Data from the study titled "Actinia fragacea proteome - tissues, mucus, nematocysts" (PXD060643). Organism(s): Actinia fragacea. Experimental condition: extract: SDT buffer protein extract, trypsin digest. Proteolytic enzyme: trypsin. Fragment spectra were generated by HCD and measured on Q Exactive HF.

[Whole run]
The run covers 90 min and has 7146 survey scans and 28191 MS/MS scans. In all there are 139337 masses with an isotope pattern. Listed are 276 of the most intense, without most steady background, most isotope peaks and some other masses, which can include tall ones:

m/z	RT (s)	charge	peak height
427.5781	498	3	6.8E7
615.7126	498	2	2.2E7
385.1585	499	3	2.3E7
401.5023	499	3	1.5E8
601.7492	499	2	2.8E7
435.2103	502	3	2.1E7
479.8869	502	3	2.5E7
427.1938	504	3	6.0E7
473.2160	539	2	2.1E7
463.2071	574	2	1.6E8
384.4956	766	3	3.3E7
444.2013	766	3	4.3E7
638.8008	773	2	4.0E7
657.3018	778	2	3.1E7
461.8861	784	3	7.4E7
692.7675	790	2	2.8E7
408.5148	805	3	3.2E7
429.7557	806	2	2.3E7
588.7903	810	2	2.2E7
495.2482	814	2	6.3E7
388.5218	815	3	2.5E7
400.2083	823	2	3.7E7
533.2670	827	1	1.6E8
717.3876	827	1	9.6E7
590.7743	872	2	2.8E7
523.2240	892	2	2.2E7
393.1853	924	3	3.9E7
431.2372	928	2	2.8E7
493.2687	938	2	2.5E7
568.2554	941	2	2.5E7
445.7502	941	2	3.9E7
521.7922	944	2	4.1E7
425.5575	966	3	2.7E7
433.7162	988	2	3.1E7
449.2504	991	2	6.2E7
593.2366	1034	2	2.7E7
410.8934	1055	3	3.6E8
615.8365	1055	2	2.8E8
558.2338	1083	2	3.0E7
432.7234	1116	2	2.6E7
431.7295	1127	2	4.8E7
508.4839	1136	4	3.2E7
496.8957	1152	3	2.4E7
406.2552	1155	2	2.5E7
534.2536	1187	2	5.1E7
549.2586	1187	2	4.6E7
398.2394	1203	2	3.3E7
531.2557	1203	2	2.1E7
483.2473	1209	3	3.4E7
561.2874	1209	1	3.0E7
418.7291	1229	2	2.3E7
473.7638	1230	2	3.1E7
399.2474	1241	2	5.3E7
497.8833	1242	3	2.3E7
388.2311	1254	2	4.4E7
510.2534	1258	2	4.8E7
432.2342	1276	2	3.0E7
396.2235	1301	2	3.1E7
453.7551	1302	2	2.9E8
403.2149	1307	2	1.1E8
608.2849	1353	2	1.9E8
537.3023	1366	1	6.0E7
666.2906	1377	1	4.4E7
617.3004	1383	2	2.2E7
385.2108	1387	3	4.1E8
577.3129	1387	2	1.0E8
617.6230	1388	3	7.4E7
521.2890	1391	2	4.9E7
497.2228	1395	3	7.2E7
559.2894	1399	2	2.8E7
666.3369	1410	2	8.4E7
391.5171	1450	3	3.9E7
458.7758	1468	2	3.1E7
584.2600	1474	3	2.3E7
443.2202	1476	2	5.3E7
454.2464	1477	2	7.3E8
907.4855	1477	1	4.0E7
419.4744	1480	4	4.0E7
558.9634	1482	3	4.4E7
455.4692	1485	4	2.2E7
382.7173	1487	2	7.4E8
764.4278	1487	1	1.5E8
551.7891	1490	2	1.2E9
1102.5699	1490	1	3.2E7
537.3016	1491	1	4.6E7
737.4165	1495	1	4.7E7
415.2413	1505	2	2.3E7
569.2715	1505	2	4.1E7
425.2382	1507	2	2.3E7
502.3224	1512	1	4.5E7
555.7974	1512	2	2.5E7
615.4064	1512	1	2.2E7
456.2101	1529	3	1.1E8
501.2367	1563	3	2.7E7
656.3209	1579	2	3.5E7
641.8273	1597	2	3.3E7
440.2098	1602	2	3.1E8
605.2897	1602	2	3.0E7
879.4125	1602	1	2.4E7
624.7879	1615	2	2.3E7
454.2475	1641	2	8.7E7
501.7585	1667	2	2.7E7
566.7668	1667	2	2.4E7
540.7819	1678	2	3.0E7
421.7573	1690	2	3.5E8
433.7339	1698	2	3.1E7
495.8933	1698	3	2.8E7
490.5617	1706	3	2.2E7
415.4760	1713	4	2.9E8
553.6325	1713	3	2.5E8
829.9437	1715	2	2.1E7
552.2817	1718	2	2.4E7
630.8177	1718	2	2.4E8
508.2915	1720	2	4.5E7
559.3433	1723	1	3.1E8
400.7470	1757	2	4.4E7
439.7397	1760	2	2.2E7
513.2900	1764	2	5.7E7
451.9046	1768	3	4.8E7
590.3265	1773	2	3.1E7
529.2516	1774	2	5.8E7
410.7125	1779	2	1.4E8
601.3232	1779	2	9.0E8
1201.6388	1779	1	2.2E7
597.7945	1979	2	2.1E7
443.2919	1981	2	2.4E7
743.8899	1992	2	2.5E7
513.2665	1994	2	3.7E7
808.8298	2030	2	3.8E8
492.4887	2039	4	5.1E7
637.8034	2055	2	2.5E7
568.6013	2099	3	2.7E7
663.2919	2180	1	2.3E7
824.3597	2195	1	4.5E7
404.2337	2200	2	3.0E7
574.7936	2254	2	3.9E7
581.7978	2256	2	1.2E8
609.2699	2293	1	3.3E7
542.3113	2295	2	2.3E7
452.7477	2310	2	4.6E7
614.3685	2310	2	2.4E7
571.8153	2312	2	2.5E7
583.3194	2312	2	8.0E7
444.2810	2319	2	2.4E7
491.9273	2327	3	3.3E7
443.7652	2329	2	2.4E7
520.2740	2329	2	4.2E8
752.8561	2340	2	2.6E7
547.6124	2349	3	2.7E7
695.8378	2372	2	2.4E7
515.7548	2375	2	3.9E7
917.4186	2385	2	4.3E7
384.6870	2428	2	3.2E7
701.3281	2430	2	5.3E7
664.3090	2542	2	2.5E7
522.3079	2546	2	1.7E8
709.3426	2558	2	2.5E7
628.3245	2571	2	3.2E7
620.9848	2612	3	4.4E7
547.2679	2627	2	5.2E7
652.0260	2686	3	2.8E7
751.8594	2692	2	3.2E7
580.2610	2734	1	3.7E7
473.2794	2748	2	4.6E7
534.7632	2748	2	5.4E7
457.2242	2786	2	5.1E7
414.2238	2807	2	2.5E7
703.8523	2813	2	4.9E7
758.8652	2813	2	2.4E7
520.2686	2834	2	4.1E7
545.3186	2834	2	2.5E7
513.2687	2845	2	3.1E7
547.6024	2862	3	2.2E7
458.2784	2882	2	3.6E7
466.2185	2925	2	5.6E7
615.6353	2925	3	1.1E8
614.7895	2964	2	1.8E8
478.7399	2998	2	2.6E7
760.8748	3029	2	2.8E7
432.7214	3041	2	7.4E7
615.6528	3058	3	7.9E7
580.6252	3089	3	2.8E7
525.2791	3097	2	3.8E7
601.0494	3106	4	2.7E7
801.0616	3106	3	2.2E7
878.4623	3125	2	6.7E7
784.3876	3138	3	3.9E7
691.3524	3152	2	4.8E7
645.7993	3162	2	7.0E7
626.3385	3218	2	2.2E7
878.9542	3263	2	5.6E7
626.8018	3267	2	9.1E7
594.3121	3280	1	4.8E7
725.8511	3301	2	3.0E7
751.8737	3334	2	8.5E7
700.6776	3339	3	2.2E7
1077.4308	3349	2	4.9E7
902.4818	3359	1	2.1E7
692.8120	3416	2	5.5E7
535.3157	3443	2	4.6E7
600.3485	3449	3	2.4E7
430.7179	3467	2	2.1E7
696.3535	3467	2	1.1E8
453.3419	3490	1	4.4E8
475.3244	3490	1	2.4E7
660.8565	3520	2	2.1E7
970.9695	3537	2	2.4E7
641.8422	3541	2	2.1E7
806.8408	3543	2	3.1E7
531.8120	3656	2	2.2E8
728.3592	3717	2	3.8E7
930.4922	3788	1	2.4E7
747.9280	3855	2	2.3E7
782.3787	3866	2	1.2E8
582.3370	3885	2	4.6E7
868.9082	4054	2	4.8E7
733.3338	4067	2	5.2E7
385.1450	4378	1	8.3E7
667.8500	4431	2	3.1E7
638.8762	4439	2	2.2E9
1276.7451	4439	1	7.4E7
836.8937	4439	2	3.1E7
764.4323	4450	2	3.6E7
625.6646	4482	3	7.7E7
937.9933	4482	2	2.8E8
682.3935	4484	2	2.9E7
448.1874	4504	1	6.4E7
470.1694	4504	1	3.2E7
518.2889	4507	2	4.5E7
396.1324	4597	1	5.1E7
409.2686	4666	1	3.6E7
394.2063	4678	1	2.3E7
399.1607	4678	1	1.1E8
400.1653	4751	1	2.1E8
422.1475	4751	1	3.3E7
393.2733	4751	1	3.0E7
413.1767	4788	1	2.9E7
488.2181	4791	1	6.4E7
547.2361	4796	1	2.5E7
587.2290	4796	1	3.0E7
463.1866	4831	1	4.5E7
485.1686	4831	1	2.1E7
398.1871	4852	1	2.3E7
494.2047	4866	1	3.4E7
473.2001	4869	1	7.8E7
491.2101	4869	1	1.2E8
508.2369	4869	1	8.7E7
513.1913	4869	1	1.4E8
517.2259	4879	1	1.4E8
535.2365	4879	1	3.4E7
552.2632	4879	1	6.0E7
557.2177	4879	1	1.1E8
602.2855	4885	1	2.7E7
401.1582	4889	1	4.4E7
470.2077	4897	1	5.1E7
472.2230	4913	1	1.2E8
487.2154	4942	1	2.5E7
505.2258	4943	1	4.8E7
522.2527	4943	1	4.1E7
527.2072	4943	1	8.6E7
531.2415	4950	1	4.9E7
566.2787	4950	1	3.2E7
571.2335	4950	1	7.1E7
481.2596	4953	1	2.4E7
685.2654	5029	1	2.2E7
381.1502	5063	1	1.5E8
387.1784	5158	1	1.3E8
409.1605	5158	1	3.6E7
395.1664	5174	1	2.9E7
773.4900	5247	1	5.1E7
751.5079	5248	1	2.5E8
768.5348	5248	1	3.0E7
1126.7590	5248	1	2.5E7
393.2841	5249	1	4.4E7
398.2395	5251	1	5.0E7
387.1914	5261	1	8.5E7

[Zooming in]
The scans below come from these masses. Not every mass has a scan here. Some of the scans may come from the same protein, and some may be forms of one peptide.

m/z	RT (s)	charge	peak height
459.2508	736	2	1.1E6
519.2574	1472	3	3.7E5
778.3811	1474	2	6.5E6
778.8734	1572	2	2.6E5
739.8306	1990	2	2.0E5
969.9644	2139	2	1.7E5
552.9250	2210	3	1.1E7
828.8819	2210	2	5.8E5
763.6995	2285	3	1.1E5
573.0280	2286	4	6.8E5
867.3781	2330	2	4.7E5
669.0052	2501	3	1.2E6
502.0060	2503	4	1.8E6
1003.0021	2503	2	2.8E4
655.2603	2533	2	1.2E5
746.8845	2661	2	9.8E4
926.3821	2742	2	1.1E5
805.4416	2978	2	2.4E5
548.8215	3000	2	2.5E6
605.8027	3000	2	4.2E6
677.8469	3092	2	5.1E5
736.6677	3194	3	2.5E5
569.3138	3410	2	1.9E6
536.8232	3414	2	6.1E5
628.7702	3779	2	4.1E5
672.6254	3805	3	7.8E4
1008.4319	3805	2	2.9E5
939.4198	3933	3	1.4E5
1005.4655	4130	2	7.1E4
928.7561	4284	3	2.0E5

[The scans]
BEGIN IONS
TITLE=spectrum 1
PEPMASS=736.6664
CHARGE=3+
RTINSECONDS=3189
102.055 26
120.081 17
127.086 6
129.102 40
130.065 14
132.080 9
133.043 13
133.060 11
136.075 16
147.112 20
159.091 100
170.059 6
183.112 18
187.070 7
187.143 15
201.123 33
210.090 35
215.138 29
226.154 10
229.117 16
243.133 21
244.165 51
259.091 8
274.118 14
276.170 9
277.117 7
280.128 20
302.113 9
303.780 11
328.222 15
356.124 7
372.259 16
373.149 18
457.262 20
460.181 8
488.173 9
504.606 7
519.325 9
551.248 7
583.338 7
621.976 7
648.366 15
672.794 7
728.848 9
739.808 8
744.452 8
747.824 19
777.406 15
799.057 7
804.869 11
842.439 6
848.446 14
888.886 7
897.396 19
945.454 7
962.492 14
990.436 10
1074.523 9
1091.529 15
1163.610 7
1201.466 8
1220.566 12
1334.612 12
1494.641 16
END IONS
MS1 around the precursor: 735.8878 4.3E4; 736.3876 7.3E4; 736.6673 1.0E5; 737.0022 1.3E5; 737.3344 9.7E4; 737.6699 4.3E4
Proposed peptide: LDWGEIC(cam)NEENAEEFKPK 0.99
Protein: Failed axon connections homolog (LOC116292858, A0A6P8HM51, Actinia tenebrosa)
Interpreted peaks: 102.055: imm. E | 120.081: imm. F | 129.102: y1-H2O | 133.043: imm. C(cam) | 147.112: y1 | 159.091: imm. W | 187.070: GE internal | 201.123: a2 | 215.138: EI-CO internal | 226.154: y2-H2O | 229.117: b2 | 243.133: EI internal | 244.165: y2 | 259.091: EE internal | 274.118: IC(cam) internal | 276.170: FK internal | 277.117: EF internal | 302.113: DW internal | 372.259: y3 | 373.149: WGE internal | 460.181: GEIC(cam) internal | 488.173: DWGE internal | 519.325: y4 | 648.366: y5 | 747.824: y12 2+ | 777.406: y6 | 848.446: y7 | 888.886: y15-NH3 2+ | 897.396: y15 2+ | 945.454: y8-NH3 | 962.492: y8 | 990.436: y16 2+ | 1091.529: y9 | 1220.566: y10 | 1334.612: y11 | 1494.641: y12

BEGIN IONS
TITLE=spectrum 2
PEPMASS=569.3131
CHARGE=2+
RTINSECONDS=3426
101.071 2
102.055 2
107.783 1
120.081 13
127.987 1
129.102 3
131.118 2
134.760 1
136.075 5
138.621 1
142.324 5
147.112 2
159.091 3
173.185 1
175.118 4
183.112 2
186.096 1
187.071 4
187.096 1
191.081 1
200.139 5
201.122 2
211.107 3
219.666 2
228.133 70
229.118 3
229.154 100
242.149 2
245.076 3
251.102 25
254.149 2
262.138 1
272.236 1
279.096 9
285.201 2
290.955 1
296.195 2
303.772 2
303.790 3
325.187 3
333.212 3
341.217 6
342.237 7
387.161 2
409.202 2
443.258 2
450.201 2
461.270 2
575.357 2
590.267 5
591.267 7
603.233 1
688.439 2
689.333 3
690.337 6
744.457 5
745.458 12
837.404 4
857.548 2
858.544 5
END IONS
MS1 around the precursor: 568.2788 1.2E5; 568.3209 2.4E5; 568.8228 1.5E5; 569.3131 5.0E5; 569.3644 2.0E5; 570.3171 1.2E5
Proposed peptide: no confident match

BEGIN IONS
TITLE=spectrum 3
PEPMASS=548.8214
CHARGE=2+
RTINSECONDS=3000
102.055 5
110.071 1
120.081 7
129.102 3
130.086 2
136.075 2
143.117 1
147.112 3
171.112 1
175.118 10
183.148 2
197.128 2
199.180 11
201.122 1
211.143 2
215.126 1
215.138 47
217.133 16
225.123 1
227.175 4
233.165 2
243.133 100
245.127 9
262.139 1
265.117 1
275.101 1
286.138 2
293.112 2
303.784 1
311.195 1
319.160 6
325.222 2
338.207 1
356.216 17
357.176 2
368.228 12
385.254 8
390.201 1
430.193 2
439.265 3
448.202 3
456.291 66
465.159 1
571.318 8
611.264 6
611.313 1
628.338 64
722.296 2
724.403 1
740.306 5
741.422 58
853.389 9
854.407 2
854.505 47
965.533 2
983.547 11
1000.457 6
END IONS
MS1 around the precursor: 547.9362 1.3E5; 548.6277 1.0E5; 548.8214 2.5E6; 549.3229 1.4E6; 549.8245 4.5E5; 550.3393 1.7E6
Proposed peptide: IEILGDAPLR 0.99
Protein: Endothelin-converting enzyme 1-like (LOC116308839, A0A6P8J544, Actinia tenebrosa)
Interpreted peaks: 102.055: imm. E | 143.117: LG-CO internal | 171.112: LG internal | 175.118: y1 | 183.148: PL-CO internal | 199.180: IL-CO internal | 211.143: PL internal | 215.138: a2 | 225.123: b2-H2O | 227.175: IL internal | 243.133: b2 | 286.138: LGD internal | 338.207: b3-H2O | 356.216: b3 | 357.176: LGDA internal | 368.228: y3-NH3 | 385.254: y3 | 439.265: y4-NH3 | 456.291: y4 | 571.318: y5 | 611.313: y6-NH3 | 628.338: y6 | 724.403: y7-NH3 | 741.422: y7 | 854.505: y8 | 965.533: y9-H2O | 983.547: y9

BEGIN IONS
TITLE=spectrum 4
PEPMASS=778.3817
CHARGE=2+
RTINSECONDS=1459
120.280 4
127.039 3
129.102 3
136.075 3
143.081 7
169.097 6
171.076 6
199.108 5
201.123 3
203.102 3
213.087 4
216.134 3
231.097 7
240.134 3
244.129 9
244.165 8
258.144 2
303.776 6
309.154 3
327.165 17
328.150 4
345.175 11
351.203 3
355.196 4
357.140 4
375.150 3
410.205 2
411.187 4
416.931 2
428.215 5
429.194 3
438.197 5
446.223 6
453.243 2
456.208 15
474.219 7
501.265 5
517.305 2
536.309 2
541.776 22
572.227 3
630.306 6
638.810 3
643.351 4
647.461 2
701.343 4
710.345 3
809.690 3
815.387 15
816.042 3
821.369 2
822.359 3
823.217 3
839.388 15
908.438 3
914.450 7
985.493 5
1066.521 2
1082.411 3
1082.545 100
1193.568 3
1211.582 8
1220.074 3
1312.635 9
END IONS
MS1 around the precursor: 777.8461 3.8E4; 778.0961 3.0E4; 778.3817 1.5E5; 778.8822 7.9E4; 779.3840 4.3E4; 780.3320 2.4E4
Proposed peptide: SGVTEPAVNAEQEPK 0.99
Protein: Neurofilament heavy polypeptide-like (LOC116292347, A0A6P8HI19, Actinia tenebrosa)
Interpreted peaks: 129.102: y1-H2O | 169.097: PA internal | 201.123: VT internal | 203.102: TE-CO internal | 213.087: TE-H2O internal | 216.134: a3 | 231.097: TE internal | 240.134: GVT-H2O internal | 244.129: b3 | 244.165: y2 | 258.144: GVT internal | 327.165: b4-H2O | 328.150: TEP internal | 345.175: b4 | 355.196: y3-H2O | 446.223: a5 | 453.243: PAVNA internal | 456.208: b5-H2O | 474.219: b5 | 501.265: y4 | 541.776: y10 2+ | 630.306: y5 | 701.343: y6 | 815.387: y7 | 908.438: b10-H2O | 914.450: y8 | 985.493: y9 | 1082.545: y10 | 1193.568: y11-H2O | 1211.582: y11 | 1312.635: y12

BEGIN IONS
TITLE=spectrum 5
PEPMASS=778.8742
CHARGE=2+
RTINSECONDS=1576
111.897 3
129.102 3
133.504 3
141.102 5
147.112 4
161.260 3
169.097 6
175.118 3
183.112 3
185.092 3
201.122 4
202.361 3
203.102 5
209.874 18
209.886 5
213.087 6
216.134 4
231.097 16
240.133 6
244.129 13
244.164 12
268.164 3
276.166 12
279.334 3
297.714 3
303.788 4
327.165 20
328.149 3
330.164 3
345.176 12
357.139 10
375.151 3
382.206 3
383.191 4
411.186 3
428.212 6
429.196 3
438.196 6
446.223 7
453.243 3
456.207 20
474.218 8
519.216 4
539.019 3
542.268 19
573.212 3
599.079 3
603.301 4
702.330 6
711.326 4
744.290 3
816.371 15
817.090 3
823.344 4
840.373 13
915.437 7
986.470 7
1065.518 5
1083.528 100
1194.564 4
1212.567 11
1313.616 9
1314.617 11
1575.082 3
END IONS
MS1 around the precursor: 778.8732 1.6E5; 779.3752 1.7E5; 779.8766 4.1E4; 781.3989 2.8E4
Against scan 4, the neutral mass is about 0.98 Da heavier. Shared peaks include that scan's b3, b4, b5 and y2. Shifted by that mass: that scan's y6 to 702.330, y7 to 816.371, y8 to 915.437, y9 to 986.470, y10 to 1083.528.
Proposed peptide: SGVTEPAVNAEQ(deam)EPK 0.90
Protein: Neurofilament heavy polypeptide-like (LOC116292347, A0A6P8HI19, Actinia tenebrosa)
Interpreted peaks: 129.102: y1-H2O | 141.102: PA-CO internal | 147.112: y1 | 169.097: PA internal | 183.112: VT-H2O internal | 201.122: VT internal | 203.102: TE-CO internal | 213.087: TE-H2O internal | 216.134: a3 | 231.097: TE internal | 244.129: b3 | 244.164: y2 | 268.164: PAV internal | 327.165: b4-H2O | 328.149: TEP internal | 330.164: VTE internal | 345.176: b4 | 382.206: PAVN internal | 446.223: a5 | 453.243: PAVNA internal | 456.207: b5-H2O | 474.218: b5 | 542.268: y10 2+ | 702.330: y6 | 816.371: y7 | 915.437: y8 | 986.470: y9 | 1065.518: y10-H2O | 1083.528: y10 | 1194.564: y11-H2O | 1212.567: y11 | 1313.616: y12 | 1314.617: y12 isotope

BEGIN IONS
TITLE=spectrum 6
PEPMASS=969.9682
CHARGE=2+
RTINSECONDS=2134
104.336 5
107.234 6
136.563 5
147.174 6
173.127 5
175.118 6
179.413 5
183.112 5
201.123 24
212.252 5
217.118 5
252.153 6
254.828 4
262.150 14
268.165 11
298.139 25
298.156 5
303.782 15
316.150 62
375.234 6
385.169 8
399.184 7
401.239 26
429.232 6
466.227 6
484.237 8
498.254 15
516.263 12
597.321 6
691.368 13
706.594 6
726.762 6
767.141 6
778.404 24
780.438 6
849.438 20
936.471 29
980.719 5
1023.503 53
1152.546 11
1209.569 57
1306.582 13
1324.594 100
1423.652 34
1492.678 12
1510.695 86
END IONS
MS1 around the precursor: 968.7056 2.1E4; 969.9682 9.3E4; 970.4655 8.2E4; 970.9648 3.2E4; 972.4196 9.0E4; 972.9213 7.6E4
Proposed peptide: VTDISVDGESSASSTQLSR 0.99
Protein: 28 kDa heat- and acid-stable phosphoprotein-like (LOC116298913, A0A6P8I5Y7, Actinia tenebrosa)
Interpreted peaks: 173.127: a2 | 175.118: y1 | 183.112: b2-H2O | 201.123: b2 | 262.150: y2 | 298.139: b3-H2O | 316.150: b3 | 375.234: y3 | 401.239: a4 | 429.232: b4 | 498.254: b5-H2O | 516.263: b5 | 597.321: b6-H2O | 691.368: y6 | 778.404: y7 | 849.438: y8 | 936.471: y9 | 1023.503: y10 | 1152.546: y11 | 1209.569: y12 | 1306.582: y13-H2O | 1324.594: y13 | 1423.652: y14 | 1492.678: y15-H2O | 1510.695: y15

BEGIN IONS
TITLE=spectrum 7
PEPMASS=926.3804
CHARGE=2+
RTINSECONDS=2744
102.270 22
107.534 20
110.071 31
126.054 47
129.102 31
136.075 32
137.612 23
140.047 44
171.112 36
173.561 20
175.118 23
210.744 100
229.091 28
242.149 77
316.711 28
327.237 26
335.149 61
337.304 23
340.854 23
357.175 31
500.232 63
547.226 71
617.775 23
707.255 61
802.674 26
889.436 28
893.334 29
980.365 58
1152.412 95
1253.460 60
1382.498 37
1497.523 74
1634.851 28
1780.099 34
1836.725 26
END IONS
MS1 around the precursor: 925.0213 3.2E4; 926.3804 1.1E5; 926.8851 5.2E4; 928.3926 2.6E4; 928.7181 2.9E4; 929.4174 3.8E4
Proposed peptide: IGAIDETGDSWC(cam)PDC(cam)R 0.99
Protein: Thioredoxin domain-containing protein 17 (LOC116288937, A0A6P8H8U9, Actinia tenebrosa)
Interpreted peaks: 171.112: b2 | 175.118: y1 | 242.149: b3 | 335.149: y2 | 357.175: GAID internal | 547.226: y4 | 707.255: y5 | 893.334: y6 | 980.365: y7 | 1152.412: y9 | 1253.460: y10 | 1382.498: y11 | 1497.523: y12

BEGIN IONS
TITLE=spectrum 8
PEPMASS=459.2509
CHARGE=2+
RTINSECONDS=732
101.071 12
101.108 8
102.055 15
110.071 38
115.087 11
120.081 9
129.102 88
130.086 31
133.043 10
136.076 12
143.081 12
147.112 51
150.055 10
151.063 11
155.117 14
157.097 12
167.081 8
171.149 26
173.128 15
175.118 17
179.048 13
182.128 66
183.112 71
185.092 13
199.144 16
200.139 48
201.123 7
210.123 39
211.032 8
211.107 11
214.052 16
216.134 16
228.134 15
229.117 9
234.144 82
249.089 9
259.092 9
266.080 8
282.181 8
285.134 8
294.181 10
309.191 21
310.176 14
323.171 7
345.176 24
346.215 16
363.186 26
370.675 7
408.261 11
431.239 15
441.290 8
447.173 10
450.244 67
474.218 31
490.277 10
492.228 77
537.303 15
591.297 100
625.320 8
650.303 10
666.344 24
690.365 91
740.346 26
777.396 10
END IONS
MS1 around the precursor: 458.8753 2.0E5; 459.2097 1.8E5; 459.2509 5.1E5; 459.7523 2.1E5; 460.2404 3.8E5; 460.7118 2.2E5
Proposed peptide: QVVVEESK 0.99
Protein: Failed axon connections homolog (LOC116292858, A0A6P8HM51, Actinia tenebrosa)
Interpreted peaks: 101.071: a1 | 101.108: imm. K | 102.055: imm. E | 129.102: y1-H2O | 130.086: y1-NH3 | 147.112: y1 | 171.149: VV-CO internal | 199.144: VV internal | 200.139: a2 | 201.123: VE-CO internal | 210.123: b2-H2O | 211.107: b2-NH3 | 216.134: y2-H2O | 228.134: b2 | 229.117: VE internal | 234.144: y2 | 259.092: EE internal | 309.191: b3-H2O | 310.176: b3-NH3 | 345.176: y3-H2O | 363.186: y3 | 408.261: b4-H2O | 450.244: precursor-H2O 2+ | 474.218: y4-H2O | 492.228: y4 | 537.303: b5-H2O | 591.297: y5 | 666.344: b6-H2O | 690.365: y6

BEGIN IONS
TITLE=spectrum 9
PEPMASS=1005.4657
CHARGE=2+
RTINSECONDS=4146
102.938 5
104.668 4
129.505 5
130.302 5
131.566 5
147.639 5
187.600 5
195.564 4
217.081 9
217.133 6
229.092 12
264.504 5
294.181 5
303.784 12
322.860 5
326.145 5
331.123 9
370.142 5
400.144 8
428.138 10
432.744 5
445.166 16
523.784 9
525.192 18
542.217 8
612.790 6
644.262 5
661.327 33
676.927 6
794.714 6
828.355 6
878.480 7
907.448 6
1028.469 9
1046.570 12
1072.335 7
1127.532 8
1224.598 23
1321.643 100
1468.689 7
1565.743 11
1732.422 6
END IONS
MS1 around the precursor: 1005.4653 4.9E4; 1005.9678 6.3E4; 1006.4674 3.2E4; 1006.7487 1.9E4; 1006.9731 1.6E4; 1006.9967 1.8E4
Proposed peptide: SENNPFPPGYSYYSIFK 0.99
Protein: Endothelin-converting enzyme 1-like (LOC116308839, A0A6P8J544, Actinia tenebrosa)
Interpreted peaks: 217.081: b2 | 229.092: NN internal | 294.181: y2 | 326.145: NNP internal | 331.123: b3 | 428.138: b4-NH3 | 445.166: b4 | 525.192: b5-NH3 | 542.217: b5 | 612.790: y10 2+ | 661.327: y11 2+ | 907.448: y7 | 1127.532: y9 | 1224.598: y10 | 1321.643: y11 | 1468.689: y12 | 1565.743: y13

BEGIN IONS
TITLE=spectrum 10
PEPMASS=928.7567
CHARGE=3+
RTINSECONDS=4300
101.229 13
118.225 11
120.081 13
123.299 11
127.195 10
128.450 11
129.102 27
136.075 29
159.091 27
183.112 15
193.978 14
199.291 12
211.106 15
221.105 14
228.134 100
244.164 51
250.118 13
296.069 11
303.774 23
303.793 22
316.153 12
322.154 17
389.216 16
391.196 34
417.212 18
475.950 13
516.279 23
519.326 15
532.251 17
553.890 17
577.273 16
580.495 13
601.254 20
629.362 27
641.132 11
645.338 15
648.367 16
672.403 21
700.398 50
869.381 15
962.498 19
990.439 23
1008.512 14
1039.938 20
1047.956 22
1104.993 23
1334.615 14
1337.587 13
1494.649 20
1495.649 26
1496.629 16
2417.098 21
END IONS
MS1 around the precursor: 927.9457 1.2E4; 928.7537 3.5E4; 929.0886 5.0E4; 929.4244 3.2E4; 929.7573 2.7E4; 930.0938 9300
Relative to scan 1, this peptide measures about 576.27 Da heavier. Shared peaks include scan 1's y2, y4, y5, y8, y11, y12 and y16 2+.
Proposed peptide: LNYWLDWGEIC(cam)NEENAEEFKPK 0.99
Protein: Failed axon connections homolog (LOC116292858, A0A6P8HM51, Actinia tenebrosa)
Interpreted peaks: 120.081: imm. F | 129.102: y1-H2O | 136.075: imm. Y | 159.091: imm. W | 211.106: b2-NH3 | 228.134: b2 | 244.164: y2 | 391.196: b3 | 519.326: y4 | 577.273: b4 | 648.367: y5 | 962.498: y8 | 990.439: y16 2+ | 1047.956: y17 2+ | 1334.615: y11 | 1494.649: y12 | 1495.649: y12 isotope

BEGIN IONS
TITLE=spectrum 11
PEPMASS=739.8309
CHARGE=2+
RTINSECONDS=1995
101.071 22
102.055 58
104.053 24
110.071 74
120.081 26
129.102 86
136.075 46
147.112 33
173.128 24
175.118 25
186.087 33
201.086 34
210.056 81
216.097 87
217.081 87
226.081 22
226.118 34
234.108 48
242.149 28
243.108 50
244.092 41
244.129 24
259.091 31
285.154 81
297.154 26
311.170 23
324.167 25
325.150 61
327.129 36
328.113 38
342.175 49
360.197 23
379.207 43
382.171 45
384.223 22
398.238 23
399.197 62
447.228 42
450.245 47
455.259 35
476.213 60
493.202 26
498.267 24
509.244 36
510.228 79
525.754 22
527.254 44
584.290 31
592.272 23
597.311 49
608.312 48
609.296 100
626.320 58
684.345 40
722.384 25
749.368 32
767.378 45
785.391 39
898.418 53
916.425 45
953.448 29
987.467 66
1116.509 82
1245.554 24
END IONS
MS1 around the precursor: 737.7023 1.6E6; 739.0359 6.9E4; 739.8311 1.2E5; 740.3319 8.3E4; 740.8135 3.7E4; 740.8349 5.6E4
Proposed peptide: AVAHAFSTMAEENT 0.99
Protein: Failed axon connections homolog (LOC116292858, A0A6P8HM51, Actinia tenebrosa)
Interpreted peaks: 102.055: y1-H2O | 104.053: imm. M | 110.071: imm. H | 120.081: imm. F | 216.097: y2-H2O | 217.081: y2-NH3 | 234.108: y2 | 242.149: b3 | 379.207: b4 | 450.245: b5 | 597.311: b6 | 684.345: b7 | 767.378: b8-H2O | 785.391: b8 | 898.418: b9-H2O | 916.425: b9 | 987.467: b10 | 1116.509: b11 | 1245.554: b12

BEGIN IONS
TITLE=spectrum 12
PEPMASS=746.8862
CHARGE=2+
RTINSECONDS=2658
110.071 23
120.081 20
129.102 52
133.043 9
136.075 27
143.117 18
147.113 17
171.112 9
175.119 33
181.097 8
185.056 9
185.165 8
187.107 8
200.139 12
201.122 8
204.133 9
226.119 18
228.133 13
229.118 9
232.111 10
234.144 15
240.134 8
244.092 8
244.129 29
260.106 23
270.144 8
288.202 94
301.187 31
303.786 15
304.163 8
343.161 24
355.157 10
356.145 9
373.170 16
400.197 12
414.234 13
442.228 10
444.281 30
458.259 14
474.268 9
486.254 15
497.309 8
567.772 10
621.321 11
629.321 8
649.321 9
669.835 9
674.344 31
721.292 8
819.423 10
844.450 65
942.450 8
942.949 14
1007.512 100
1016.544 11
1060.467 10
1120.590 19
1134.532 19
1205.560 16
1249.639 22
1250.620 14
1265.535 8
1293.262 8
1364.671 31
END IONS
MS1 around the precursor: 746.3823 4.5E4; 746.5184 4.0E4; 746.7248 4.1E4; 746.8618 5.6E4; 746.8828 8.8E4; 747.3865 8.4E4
Proposed peptide: KDEIYGIAEADLR 0.99
Protein: Failed axon connections homolog (LOC116292858, A0A6P8HM51, Actinia tenebrosa)
Interpreted peaks: 136.075: imm. Y | 143.117: GI-CO internal | 171.112: GI internal | 175.119: y1 | 201.122: DL-CO internal | 226.119: b2-H2O | 229.118: DL internal | 244.129: b2 | 288.202: y2 | 355.157: b3-H2O | 356.145: b3-NH3 | 373.170: b3 | 458.259: a4 | 474.268: y4 | 486.254: b4 | 621.321: a5 | 649.321: b5 | 674.344: y6 | 819.423: b7 | 844.450: y8 | 1007.512: y9 | 1120.590: y10 | 1205.560: b11 | 1249.639: y11 | 1364.671: y12

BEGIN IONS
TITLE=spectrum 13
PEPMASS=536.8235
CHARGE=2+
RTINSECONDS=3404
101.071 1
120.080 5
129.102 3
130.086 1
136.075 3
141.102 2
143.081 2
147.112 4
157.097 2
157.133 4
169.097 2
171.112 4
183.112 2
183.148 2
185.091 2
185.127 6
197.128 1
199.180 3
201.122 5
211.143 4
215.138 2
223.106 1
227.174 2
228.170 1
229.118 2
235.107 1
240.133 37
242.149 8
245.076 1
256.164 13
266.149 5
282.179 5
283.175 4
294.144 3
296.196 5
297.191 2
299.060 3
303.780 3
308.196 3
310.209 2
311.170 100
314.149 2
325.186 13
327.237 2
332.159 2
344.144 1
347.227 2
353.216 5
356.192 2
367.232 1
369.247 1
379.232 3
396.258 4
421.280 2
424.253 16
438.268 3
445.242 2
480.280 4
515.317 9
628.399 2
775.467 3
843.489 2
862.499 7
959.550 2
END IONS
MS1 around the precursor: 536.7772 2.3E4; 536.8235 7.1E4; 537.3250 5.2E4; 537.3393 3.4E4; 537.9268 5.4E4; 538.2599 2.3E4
Proposed peptide: IPSFLPASLK 0.90
Protein: Failed axon connections homolog (LOC116292858, A0A6P8HM51, Actinia tenebrosa)
Interpreted peaks: 120.080: imm. F | 129.102: y1-H2O | 130.086: y1-NH3 | 147.112: y1 | 183.148: a2 | 211.143: b2 | 347.227: y3 | 379.232: y7-H2O 2+ | 445.242: b4 | 480.280: y9 2+ | 515.317: y5 | 628.399: y6 | 775.467: y7 | 862.499: y8 | 959.550: y9

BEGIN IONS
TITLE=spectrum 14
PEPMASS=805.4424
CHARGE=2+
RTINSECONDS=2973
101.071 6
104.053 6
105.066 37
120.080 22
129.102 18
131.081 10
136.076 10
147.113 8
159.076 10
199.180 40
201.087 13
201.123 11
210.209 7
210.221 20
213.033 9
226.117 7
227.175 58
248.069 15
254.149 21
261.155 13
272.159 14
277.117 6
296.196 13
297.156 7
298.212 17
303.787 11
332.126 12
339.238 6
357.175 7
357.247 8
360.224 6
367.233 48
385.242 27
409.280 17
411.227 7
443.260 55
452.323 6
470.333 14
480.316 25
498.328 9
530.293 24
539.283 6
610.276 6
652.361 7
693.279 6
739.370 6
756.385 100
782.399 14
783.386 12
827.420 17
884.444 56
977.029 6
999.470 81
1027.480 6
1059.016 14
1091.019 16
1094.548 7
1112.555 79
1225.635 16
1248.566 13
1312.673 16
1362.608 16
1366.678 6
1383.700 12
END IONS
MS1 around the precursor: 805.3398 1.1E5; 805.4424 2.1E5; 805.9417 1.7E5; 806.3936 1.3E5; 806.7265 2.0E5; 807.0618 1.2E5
Proposed peptide: LLASIIDGAPESPQAK 0.99
Protein: Failed axon connections homolog (LOC116292858, A0A6P8HM51, Actinia tenebrosa)
Interpreted peaks: 101.071: imm. Q | 129.102: y1-H2O | 131.081: AS-CO internal | 147.113: y1 | 159.076: AS internal | 199.180: a2 | 201.123: y2-NH3 | 226.117: PQ internal | 227.175: b2 | 254.149: LAS-H2O internal | 272.159: LAS internal | 297.156: PQA internal | 298.212: b3 | 357.175: IDGA internal | 357.247: a4 | 367.233: b4-H2O | 385.242: b4 | 443.260: y4 | 470.333: a5 | 480.316: b5-H2O | 498.328: b5 | 530.293: y5 | 756.385: y7 | 827.420: y8 | 884.444: y9 | 999.470: y10 | 1094.548: y11-H2O | 1112.555: y11 | 1225.635: y12 | 1312.673: y13 | 1366.678: y14-NH3 | 1383.700: y14

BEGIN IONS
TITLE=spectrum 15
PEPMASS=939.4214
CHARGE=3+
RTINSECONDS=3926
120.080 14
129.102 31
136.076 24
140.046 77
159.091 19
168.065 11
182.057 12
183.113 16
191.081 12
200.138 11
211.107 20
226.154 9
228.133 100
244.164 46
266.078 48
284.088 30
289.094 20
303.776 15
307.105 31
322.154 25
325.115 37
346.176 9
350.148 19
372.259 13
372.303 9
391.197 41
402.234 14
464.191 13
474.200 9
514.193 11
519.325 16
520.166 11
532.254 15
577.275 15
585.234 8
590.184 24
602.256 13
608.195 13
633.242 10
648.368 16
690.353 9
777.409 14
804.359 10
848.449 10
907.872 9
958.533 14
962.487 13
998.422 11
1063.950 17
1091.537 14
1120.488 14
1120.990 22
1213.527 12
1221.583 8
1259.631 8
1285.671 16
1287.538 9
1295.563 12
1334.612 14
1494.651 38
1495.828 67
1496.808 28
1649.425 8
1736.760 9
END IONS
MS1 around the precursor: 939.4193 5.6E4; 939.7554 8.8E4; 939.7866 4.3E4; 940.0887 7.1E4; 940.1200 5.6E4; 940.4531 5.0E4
Against scan 10, this peptide measures about 31.99 Da heavier. Shared peaks include that scan's b3, b4, y2, y4, y5, y8, y11 and y12. Shifted by that mass, divided by the ion's charge: that scan's y17 2+ to 1063.950.
Proposed peptide: LNYWLDW(diox)GEIC(cam)NEENAEEFKPK 0.85
Protein: Failed axon connections homolog (LOC116292858, A0A6P8HM51, Actinia tenebrosa)
Interpreted peaks: 120.080: imm. F | 129.102: y1-H2O | 136.076: imm. Y | 159.091: imm. W | 200.138: a2 | 211.107: b2-NH3 | 226.154: y2-H2O | 228.133: b2 | 244.164: y2 | 372.259: y3 | 391.197: b3 | 464.191: NYW internal | 519.325: y4 | 520.166: DW(diox)GE internal | 577.275: b4 | 648.368: y5 | 690.353: b5 | 777.409: y6 | 804.359: y13 2+ | 848.449: y7 | 962.487: y8 | 1063.950: y17 2+ | 1091.537: y9 | 1120.488: y18 2+ | 1120.990: y18 2+ isotope | 1213.527: y19 2+ | 1334.612: y11 | 1494.651: y12 | 1736.760: y14

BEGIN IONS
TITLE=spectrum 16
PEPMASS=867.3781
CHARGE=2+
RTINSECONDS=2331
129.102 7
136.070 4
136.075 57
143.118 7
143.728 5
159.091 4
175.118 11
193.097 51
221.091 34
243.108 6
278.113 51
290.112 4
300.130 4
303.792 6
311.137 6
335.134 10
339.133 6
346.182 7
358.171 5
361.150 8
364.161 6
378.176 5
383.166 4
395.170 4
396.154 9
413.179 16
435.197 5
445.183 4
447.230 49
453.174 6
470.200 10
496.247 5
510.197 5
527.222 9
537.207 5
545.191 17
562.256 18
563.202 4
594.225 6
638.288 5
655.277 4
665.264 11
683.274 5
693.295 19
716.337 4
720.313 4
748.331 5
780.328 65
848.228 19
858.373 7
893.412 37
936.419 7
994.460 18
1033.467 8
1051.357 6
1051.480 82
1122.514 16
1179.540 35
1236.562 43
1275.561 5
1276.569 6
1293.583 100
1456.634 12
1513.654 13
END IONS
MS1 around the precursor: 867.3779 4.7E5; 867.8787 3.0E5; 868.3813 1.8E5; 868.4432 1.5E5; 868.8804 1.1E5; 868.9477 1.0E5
Proposed peptide: GYGYGGGAGTLSMDTGNR 0.99
Protein: Cysteine and glycine-rich protein 2-like (LOC116288088, A0A6P8HDN9, Actinia tenebrosa)
Interpreted peaks: 136.075: imm. Y | 175.118: y1 | 193.097: a2 | 221.091: b2 | 243.108: GGGA internal | 278.113: b3 | 335.134: GYGG internal | 346.182: y3 | 447.230: y4 | 537.207: b6-H2O | 562.256: y5 | 594.225: b7-H2O | 638.288: y14-H2O 2+ | 655.277: a8 | 665.264: b8-H2O | 683.274: b8 | 693.295: y6 | 720.313: y15-NH3 2+ | 748.331: y16-H2O 2+ | 780.328: y7 | 858.373: precursor-H2O 2+ | 893.412: y8 | 936.419: b11-H2O | 994.460: y9 | 1033.467: y10-H2O | 1051.480: y10 | 1122.514: y11 | 1179.540: y12 | 1236.562: y13 | 1275.561: y14-H2O | 1276.569: y14-H2O isotope | 1293.583: y14 | 1456.634: y15 | 1513.654: y16

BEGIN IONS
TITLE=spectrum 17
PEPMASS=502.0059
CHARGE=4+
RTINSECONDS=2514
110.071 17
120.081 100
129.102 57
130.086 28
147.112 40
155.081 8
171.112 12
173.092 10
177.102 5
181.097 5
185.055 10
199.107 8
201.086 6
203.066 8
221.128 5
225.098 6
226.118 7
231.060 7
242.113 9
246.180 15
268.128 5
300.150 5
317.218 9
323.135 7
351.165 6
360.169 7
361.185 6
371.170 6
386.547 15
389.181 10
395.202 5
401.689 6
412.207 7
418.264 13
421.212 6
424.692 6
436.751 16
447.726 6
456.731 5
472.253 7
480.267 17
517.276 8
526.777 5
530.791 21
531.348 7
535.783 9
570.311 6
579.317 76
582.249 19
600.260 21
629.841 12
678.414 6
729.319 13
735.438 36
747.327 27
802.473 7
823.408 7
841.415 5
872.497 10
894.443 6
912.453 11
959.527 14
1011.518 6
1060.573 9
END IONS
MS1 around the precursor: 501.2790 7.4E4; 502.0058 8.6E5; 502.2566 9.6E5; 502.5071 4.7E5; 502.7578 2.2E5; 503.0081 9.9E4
Proposed peptide: DN(deam)KPGSFTPTSHGFLTAVK 0.95
Protein: Uncharacterized protein LOC116294986 (LOC116294986, A0A6P8HTI4, Actinia tenebrosa)
Interpreted peaks: 110.071: imm. H | 120.081: imm. F | 129.102: y1-H2O | 130.086: y1-NH3 | 147.112: y1 | 155.081: PG internal | 171.112: AV internal | 173.092: TA internal | 181.097: TP-H2O internal | 199.107: TP internal | 203.066: a2 | 225.098: SH internal | 231.060: b2 | 242.113: PGS internal | 246.180: y2 | 317.218: y3 | 386.547: y11 3+ | 389.181: PGSF internal | 418.264: y4 | 424.692: b8 2+ | 436.751: y8 2+ | 480.267: y9 2+ | 530.791: y10 2+ | 531.348: y5 | 570.311: y11-H2O 2+ | 579.317: y11 2+ | 582.249: b6-H2O | 600.260: b6 | 629.841: y12 2+ | 678.414: y6 | 729.319: b7-H2O | 735.438: y7 | 747.327: b7 | 872.497: y8 | 959.527: y9 | 1060.573: y10

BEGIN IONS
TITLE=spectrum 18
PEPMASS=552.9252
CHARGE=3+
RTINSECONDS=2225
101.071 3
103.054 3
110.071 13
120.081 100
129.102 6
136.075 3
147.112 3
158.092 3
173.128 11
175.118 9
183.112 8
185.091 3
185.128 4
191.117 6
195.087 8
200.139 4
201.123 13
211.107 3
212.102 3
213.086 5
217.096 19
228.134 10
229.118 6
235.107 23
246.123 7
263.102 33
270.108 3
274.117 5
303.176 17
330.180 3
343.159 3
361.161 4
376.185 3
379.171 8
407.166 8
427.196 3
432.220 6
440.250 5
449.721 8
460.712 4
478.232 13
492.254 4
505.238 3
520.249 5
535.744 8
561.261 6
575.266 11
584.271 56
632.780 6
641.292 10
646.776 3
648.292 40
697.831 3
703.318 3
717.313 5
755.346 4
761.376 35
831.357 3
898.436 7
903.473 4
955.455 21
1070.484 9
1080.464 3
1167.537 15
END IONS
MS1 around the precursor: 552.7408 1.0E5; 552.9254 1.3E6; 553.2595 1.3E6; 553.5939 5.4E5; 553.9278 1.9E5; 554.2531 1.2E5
Proposed peptide: FDLNPDGHLSEEQR 0.99
Protein: Failed axon connections homolog (LOC116292858, A0A6P8HM51, Actinia tenebrosa)
Interpreted peaks: 101.071: imm. Q | 110.071: imm. H | 120.081: imm. F | 158.092: y1-NH3 | 173.128: LS-CO internal | 175.118: y1 | 183.112: LS-H2O internal | 185.091: PD-CO internal | 195.087: GH internal | 200.139: LN-CO internal | 201.123: LS internal | 212.102: NP internal | 213.086: PD internal | 228.134: LN internal | 229.118: DL internal | 235.107: a2 | 263.102: b2 | 270.108: PDG internal | 303.176: y2 | 343.159: DLN internal | 376.185: b3 | 407.166: PDGH internal | 432.220: y3 | 449.721: y7 2+ | 478.232: y8 2+ | 505.238: b9 2+ | 520.249: PDGHL internal | 535.744: y9 2+ | 561.261: y4 | 575.266: y10-H2O 2+ | 584.271: y10 2+ | 632.780: y11-NH3 2+ | 641.292: y11 2+ | 648.292: y5 | 697.831: y12 2+ | 755.346: y13 2+ | 761.376: y6 | 898.436: y7 | 955.455: y8 | 1070.484: y9 | 1167.537: y10

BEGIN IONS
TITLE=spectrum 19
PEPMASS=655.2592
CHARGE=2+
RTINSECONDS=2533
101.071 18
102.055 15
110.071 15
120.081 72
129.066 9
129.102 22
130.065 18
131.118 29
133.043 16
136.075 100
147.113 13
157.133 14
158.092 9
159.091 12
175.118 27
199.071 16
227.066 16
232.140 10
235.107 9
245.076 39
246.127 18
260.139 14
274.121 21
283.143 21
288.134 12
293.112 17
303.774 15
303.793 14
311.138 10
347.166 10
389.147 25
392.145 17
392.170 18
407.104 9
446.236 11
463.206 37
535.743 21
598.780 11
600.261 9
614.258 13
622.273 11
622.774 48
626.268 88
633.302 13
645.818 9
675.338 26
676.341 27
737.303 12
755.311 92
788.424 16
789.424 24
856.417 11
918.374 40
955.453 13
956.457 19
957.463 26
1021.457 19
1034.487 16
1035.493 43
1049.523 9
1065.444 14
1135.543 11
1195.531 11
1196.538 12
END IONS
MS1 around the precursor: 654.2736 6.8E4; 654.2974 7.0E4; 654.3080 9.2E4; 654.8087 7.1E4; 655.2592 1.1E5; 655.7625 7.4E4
Proposed peptide: EDFYEYAC(cam)GR 0.99
Protein: Endothelin-converting enzyme 1-like (LOC116308839, A0A6P8J544, Actinia tenebrosa)
Interpreted peaks: 102.055: a1 | 120.081: imm. F | 133.043: imm. C(cam) | 136.075: imm. Y | 158.092: y1-NH3 | 175.118: y1 | 227.066: b2-H2O | 232.140: y2 | 235.107: YA internal | 245.076: b2 | 283.143: FY-CO internal | 293.112: YE internal | 311.138: FY internal | 392.145: b3 | 392.170: y3 | 463.206: y4 | 626.268: y5 | 737.303: y6-H2O | 755.311: y6 | 918.374: y7 | 1065.444: y8

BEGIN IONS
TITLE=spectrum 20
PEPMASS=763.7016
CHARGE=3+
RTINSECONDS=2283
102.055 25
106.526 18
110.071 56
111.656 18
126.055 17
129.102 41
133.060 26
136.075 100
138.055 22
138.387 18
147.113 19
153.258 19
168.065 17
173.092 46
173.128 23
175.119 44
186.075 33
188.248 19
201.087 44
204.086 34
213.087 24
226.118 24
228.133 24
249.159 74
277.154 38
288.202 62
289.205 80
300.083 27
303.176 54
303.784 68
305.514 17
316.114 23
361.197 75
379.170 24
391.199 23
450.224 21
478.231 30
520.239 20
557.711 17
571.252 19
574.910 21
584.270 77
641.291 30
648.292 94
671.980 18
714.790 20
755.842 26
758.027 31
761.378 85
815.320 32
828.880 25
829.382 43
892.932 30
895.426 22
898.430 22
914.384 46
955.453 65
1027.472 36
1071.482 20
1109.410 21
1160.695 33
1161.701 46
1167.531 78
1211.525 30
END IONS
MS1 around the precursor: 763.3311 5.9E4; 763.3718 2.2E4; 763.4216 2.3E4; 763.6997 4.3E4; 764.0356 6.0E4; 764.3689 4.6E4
Against scan 18, this peptide measures about 632.33 Da heavier. Recurring here: that scan's y5, y6, y7, y8, y8 2+, y10, y10 2+ and y11 2+. Moved by the same mass: scan 18's b2 to 895.426 (b7 here).
Proposed peptide: YLNNKFDLNPDGHLSEEQR 0.99
Protein: Failed axon connections homolog (LOC116292858, A0A6P8HM51, Actinia tenebrosa)
Interpreted peaks: 102.055: imm. E | 110.071: imm. H | 136.075: imm. Y | 175.119: y1 | 213.087: PD internal | 228.133: LN internal | 249.159: a2 | 277.154: b2 | 303.176: y2 | 391.199: b3 | 478.231: y8 2+ | 584.270: y10 2+ | 641.291: y11 2+ | 648.292: y5 | 758.027: precursor-NH3 3+ | 761.378: y6 | 828.880: y14 2+ | 829.382: y14 2+ isotope | 892.932: y15 2+ | 895.426: b7 | 898.430: y7 | 955.453: y8 | 1167.531: y10

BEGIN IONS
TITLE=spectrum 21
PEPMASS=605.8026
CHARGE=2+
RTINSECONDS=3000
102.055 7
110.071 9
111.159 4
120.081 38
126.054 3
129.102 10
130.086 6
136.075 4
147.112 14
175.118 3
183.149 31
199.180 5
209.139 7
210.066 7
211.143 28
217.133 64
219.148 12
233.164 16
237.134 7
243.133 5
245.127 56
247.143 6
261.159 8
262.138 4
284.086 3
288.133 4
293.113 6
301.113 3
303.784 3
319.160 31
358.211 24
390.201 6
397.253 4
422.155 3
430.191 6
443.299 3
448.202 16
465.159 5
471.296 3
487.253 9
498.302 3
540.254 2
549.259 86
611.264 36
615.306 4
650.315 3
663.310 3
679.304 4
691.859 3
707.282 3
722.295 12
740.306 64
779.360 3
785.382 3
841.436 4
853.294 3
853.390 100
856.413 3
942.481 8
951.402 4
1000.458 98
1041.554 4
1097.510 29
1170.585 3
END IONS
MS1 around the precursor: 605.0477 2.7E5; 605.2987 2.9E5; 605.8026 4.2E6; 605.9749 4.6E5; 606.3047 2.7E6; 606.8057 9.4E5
Proposed peptide: LPFIEYEGDK 0.99
Protein: Failed axon connections homolog (LOC116292858, A0A6P8HM51, Actinia tenebrosa)
Interpreted peaks: 102.055: imm. E | 120.081: imm. F | 129.102: y1-H2O | 130.086: y1-NH3 | 136.075: imm. Y | 147.112: y1 | 183.149: a2 | 211.143: b2 | 217.133: PF-CO internal | 233.164: FI-CO internal | 243.133: IE internal | 245.127: PF internal | 261.159: FI internal | 262.138: y2 | 293.113: EY internal | 319.160: y3 | 358.211: b3 | 390.201: FIE internal | 422.155: EYE internal | 430.191: y4-H2O | 443.299: a4 | 448.202: y4 | 465.159: YEGD internal | 471.296: b4 | 487.253: PFIE internal | 540.254: y9-H2O 2+ | 549.259: y9 2+ | 611.264: y5 | 650.315: PFIEY internal | 722.295: y6-H2O | 740.306: y6 | 779.360: PFIEYE internal | 853.390: y7 | 1000.458: y8 | 1097.510: y9

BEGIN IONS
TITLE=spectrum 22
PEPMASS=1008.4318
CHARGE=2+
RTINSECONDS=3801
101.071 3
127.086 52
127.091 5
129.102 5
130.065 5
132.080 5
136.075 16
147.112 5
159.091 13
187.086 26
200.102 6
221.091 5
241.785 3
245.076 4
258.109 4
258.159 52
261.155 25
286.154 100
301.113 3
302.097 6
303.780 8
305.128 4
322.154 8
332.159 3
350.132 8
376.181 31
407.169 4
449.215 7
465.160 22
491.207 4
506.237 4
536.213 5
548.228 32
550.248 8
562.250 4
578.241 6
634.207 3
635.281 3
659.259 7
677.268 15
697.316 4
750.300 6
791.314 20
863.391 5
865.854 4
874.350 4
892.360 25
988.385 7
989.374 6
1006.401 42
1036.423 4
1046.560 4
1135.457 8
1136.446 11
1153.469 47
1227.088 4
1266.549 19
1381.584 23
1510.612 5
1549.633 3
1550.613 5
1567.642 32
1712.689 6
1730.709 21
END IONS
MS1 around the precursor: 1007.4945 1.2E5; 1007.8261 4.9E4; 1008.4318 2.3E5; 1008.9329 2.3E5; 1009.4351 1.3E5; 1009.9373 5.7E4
Proposed peptide: VWYGEDLFNTNEGDN(deam)GGK 0.99
Protein: Uncharacterized protein LOC116294986 (LOC116294986, A0A6P8HTI4, Actinia tenebrosa)
Interpreted peaks: 129.102: y1-H2O | 136.075: imm. Y | 147.112: y1 | 159.091: imm. W | 221.091: YG internal | 245.076: ED internal | 258.159: a2 | 261.155: y3 | 286.154: b2 | 301.113: NEG internal | 302.097: GED internal | 350.132: YGE internal | 376.181: y4 | 407.169: WYG internal | 449.215: b3 | 465.160: YGED internal | 491.207: y5 | 506.237: b4 | 536.213: WYGE internal | 548.228: y6 | 635.281: b5 | 659.259: y7-H2O | 677.268: y7 | 750.300: b6 | 791.314: y8 | 863.391: b7 | 865.854: y16 2+ | 874.350: y9-H2O | 892.360: y9 | 988.385: y10-H2O | 989.374: y10-NH3 | 1006.401: y10 | 1135.457: y11-H2O | 1136.446: y11-NH3 | 1153.469: y11 | 1266.549: y12 | 1381.584: y13 | 1510.612: y14 | 1549.633: y15-H2O | 1550.613: y15-NH3 | 1567.642: y15 | 1712.689: y16-H2O | 1730.709: y16

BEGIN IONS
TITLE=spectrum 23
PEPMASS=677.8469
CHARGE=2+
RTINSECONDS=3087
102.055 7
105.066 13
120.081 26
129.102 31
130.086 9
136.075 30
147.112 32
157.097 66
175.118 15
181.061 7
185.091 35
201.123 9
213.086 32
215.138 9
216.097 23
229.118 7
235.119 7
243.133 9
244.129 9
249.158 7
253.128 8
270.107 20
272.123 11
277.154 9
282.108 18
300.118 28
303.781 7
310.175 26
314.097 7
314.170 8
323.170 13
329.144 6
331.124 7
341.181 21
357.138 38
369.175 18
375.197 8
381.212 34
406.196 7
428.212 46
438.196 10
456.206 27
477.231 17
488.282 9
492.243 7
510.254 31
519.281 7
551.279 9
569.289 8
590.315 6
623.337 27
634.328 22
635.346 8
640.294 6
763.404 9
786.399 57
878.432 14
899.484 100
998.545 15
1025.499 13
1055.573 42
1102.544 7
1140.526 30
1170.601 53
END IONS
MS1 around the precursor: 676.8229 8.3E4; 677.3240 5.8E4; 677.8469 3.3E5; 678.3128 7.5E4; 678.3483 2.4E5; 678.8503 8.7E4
Proposed peptide: not identified

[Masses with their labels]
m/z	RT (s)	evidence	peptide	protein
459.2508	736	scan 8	QVVVEESK	Failed axon connections homolog (A0A6P8HM51)
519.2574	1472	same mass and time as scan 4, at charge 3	SGVTEPAVNAEQEPK	Neurofilament heavy polypeptide-like (A0A6P8HI19)
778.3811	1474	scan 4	SGVTEPAVNAEQEPK	Neurofilament heavy polypeptide-like (A0A6P8HI19)
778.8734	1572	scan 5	SGVTEPAVNAEQ(deam)EPK	Neurofilament heavy polypeptide-like (A0A6P8HI19)
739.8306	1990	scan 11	AVAHAFSTMAEENT	Failed axon connections homolog (A0A6P8HM51)
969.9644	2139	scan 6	VTDISVDGESSASSTQLSR	28 kDa heat- and acid-stable phosphoprotein-like (A0A6P8I5Y7)
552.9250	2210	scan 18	FDLNPDGHLSEEQR	Failed axon connections homolog (A0A6P8HM51)
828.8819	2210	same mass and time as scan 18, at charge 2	FDLNPDGHLSEEQR	Failed axon connections homolog (A0A6P8HM51)
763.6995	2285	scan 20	YLNNKFDLNPDGHLSEEQR	Failed axon connections homolog (A0A6P8HM51)
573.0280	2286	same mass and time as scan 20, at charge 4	YLNNKFDLNPDGHLSEEQR	Failed axon connections homolog (A0A6P8HM51)
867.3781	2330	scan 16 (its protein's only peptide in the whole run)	GYGYGGGAGTLSMDTGNR	Cysteine and glycine-rich protein 2-like (A0A6P8HDN9) (rests on one peptide)
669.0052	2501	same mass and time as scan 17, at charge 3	DN(deam)KPGSFTPTSHGFLTAVK	Uncharacterized protein LOC116294986 (A0A6P8HTI4)
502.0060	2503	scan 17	DN(deam)KPGSFTPTSHGFLTAVK	Uncharacterized protein LOC116294986 (A0A6P8HTI4)
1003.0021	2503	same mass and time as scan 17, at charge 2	DN(deam)KPGSFTPTSHGFLTAVK	Uncharacterized protein LOC116294986 (A0A6P8HTI4)
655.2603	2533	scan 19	EDFYEYAC(cam)GR	Endothelin-converting enzyme 1-like (A0A6P8J544)
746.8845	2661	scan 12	KDEIYGIAEADLR	Failed axon connections homolog (A0A6P8HM51)
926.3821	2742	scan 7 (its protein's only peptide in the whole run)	IGAIDETGDSWC(cam)PDC(cam)R	Thioredoxin domain-containing protein 17 (A0A6P8H8U9) (rests on one peptide)
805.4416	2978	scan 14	LLASIIDGAPESPQAK	Failed axon connections homolog (A0A6P8HM51)
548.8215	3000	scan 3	IEILGDAPLR	Endothelin-converting enzyme 1-like (A0A6P8J544)
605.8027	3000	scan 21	LPFIEYEGDK	Failed axon connections homolog (A0A6P8HM51)
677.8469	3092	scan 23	unknown	-
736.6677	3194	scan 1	LDWGEIC(cam)NEENAEEFKPK	Failed axon connections homolog (A0A6P8HM51)
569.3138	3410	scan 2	unknown	-
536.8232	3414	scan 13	IPSFLPASLK	Failed axon connections homolog (A0A6P8HM51)
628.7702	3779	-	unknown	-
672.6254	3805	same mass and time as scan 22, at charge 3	VWYGEDLFNTNEGDN(deam)GGK	Uncharacterized protein LOC116294986 (A0A6P8HTI4)
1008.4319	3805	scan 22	VWYGEDLFNTNEGDN(deam)GGK	Uncharacterized protein LOC116294986 (A0A6P8HTI4)
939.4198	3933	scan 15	LNYWLDW(diox)GEIC(cam)NEENAEEFKPK	Failed axon connections homolog (A0A6P8HM51)
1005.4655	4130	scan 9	SENNPFPPGYSYYSIFK	Endothelin-converting enzyme 1-like (A0A6P8J544)
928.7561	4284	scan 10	LNYWLDWGEIC(cam)NEENAEEFKPK	Failed axon connections homolog (A0A6P8HM51)

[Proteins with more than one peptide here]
- Scans 1, 8, 10, 11, 12, 13, 14, 15, 18, 20 and 21: 10 peptides of Failed axon connections homolog (LOC116292858, A0A6P8HM51, Actinia tenebrosa). These scans cover residues 14-21, 77-86, 113-122, 132-164, 217-229, 256-271 and 289-310 of its 402 residues.
- Scans 3, 9 and 19: 3 peptides of Endothelin-converting enzyme 1-like (LOC116308839, A0A6P8J544, Actinia tenebrosa). These scans cover residues 101-110, 112-128 and 173-182 of its 280 residues.
- Scans 17 and 22: 2 peptides of Uncharacterized protein LOC116294986 (LOC116294986, A0A6P8HTI4, Actinia tenebrosa). These scans cover residues 44-62 and 160-177 of its 187 residues.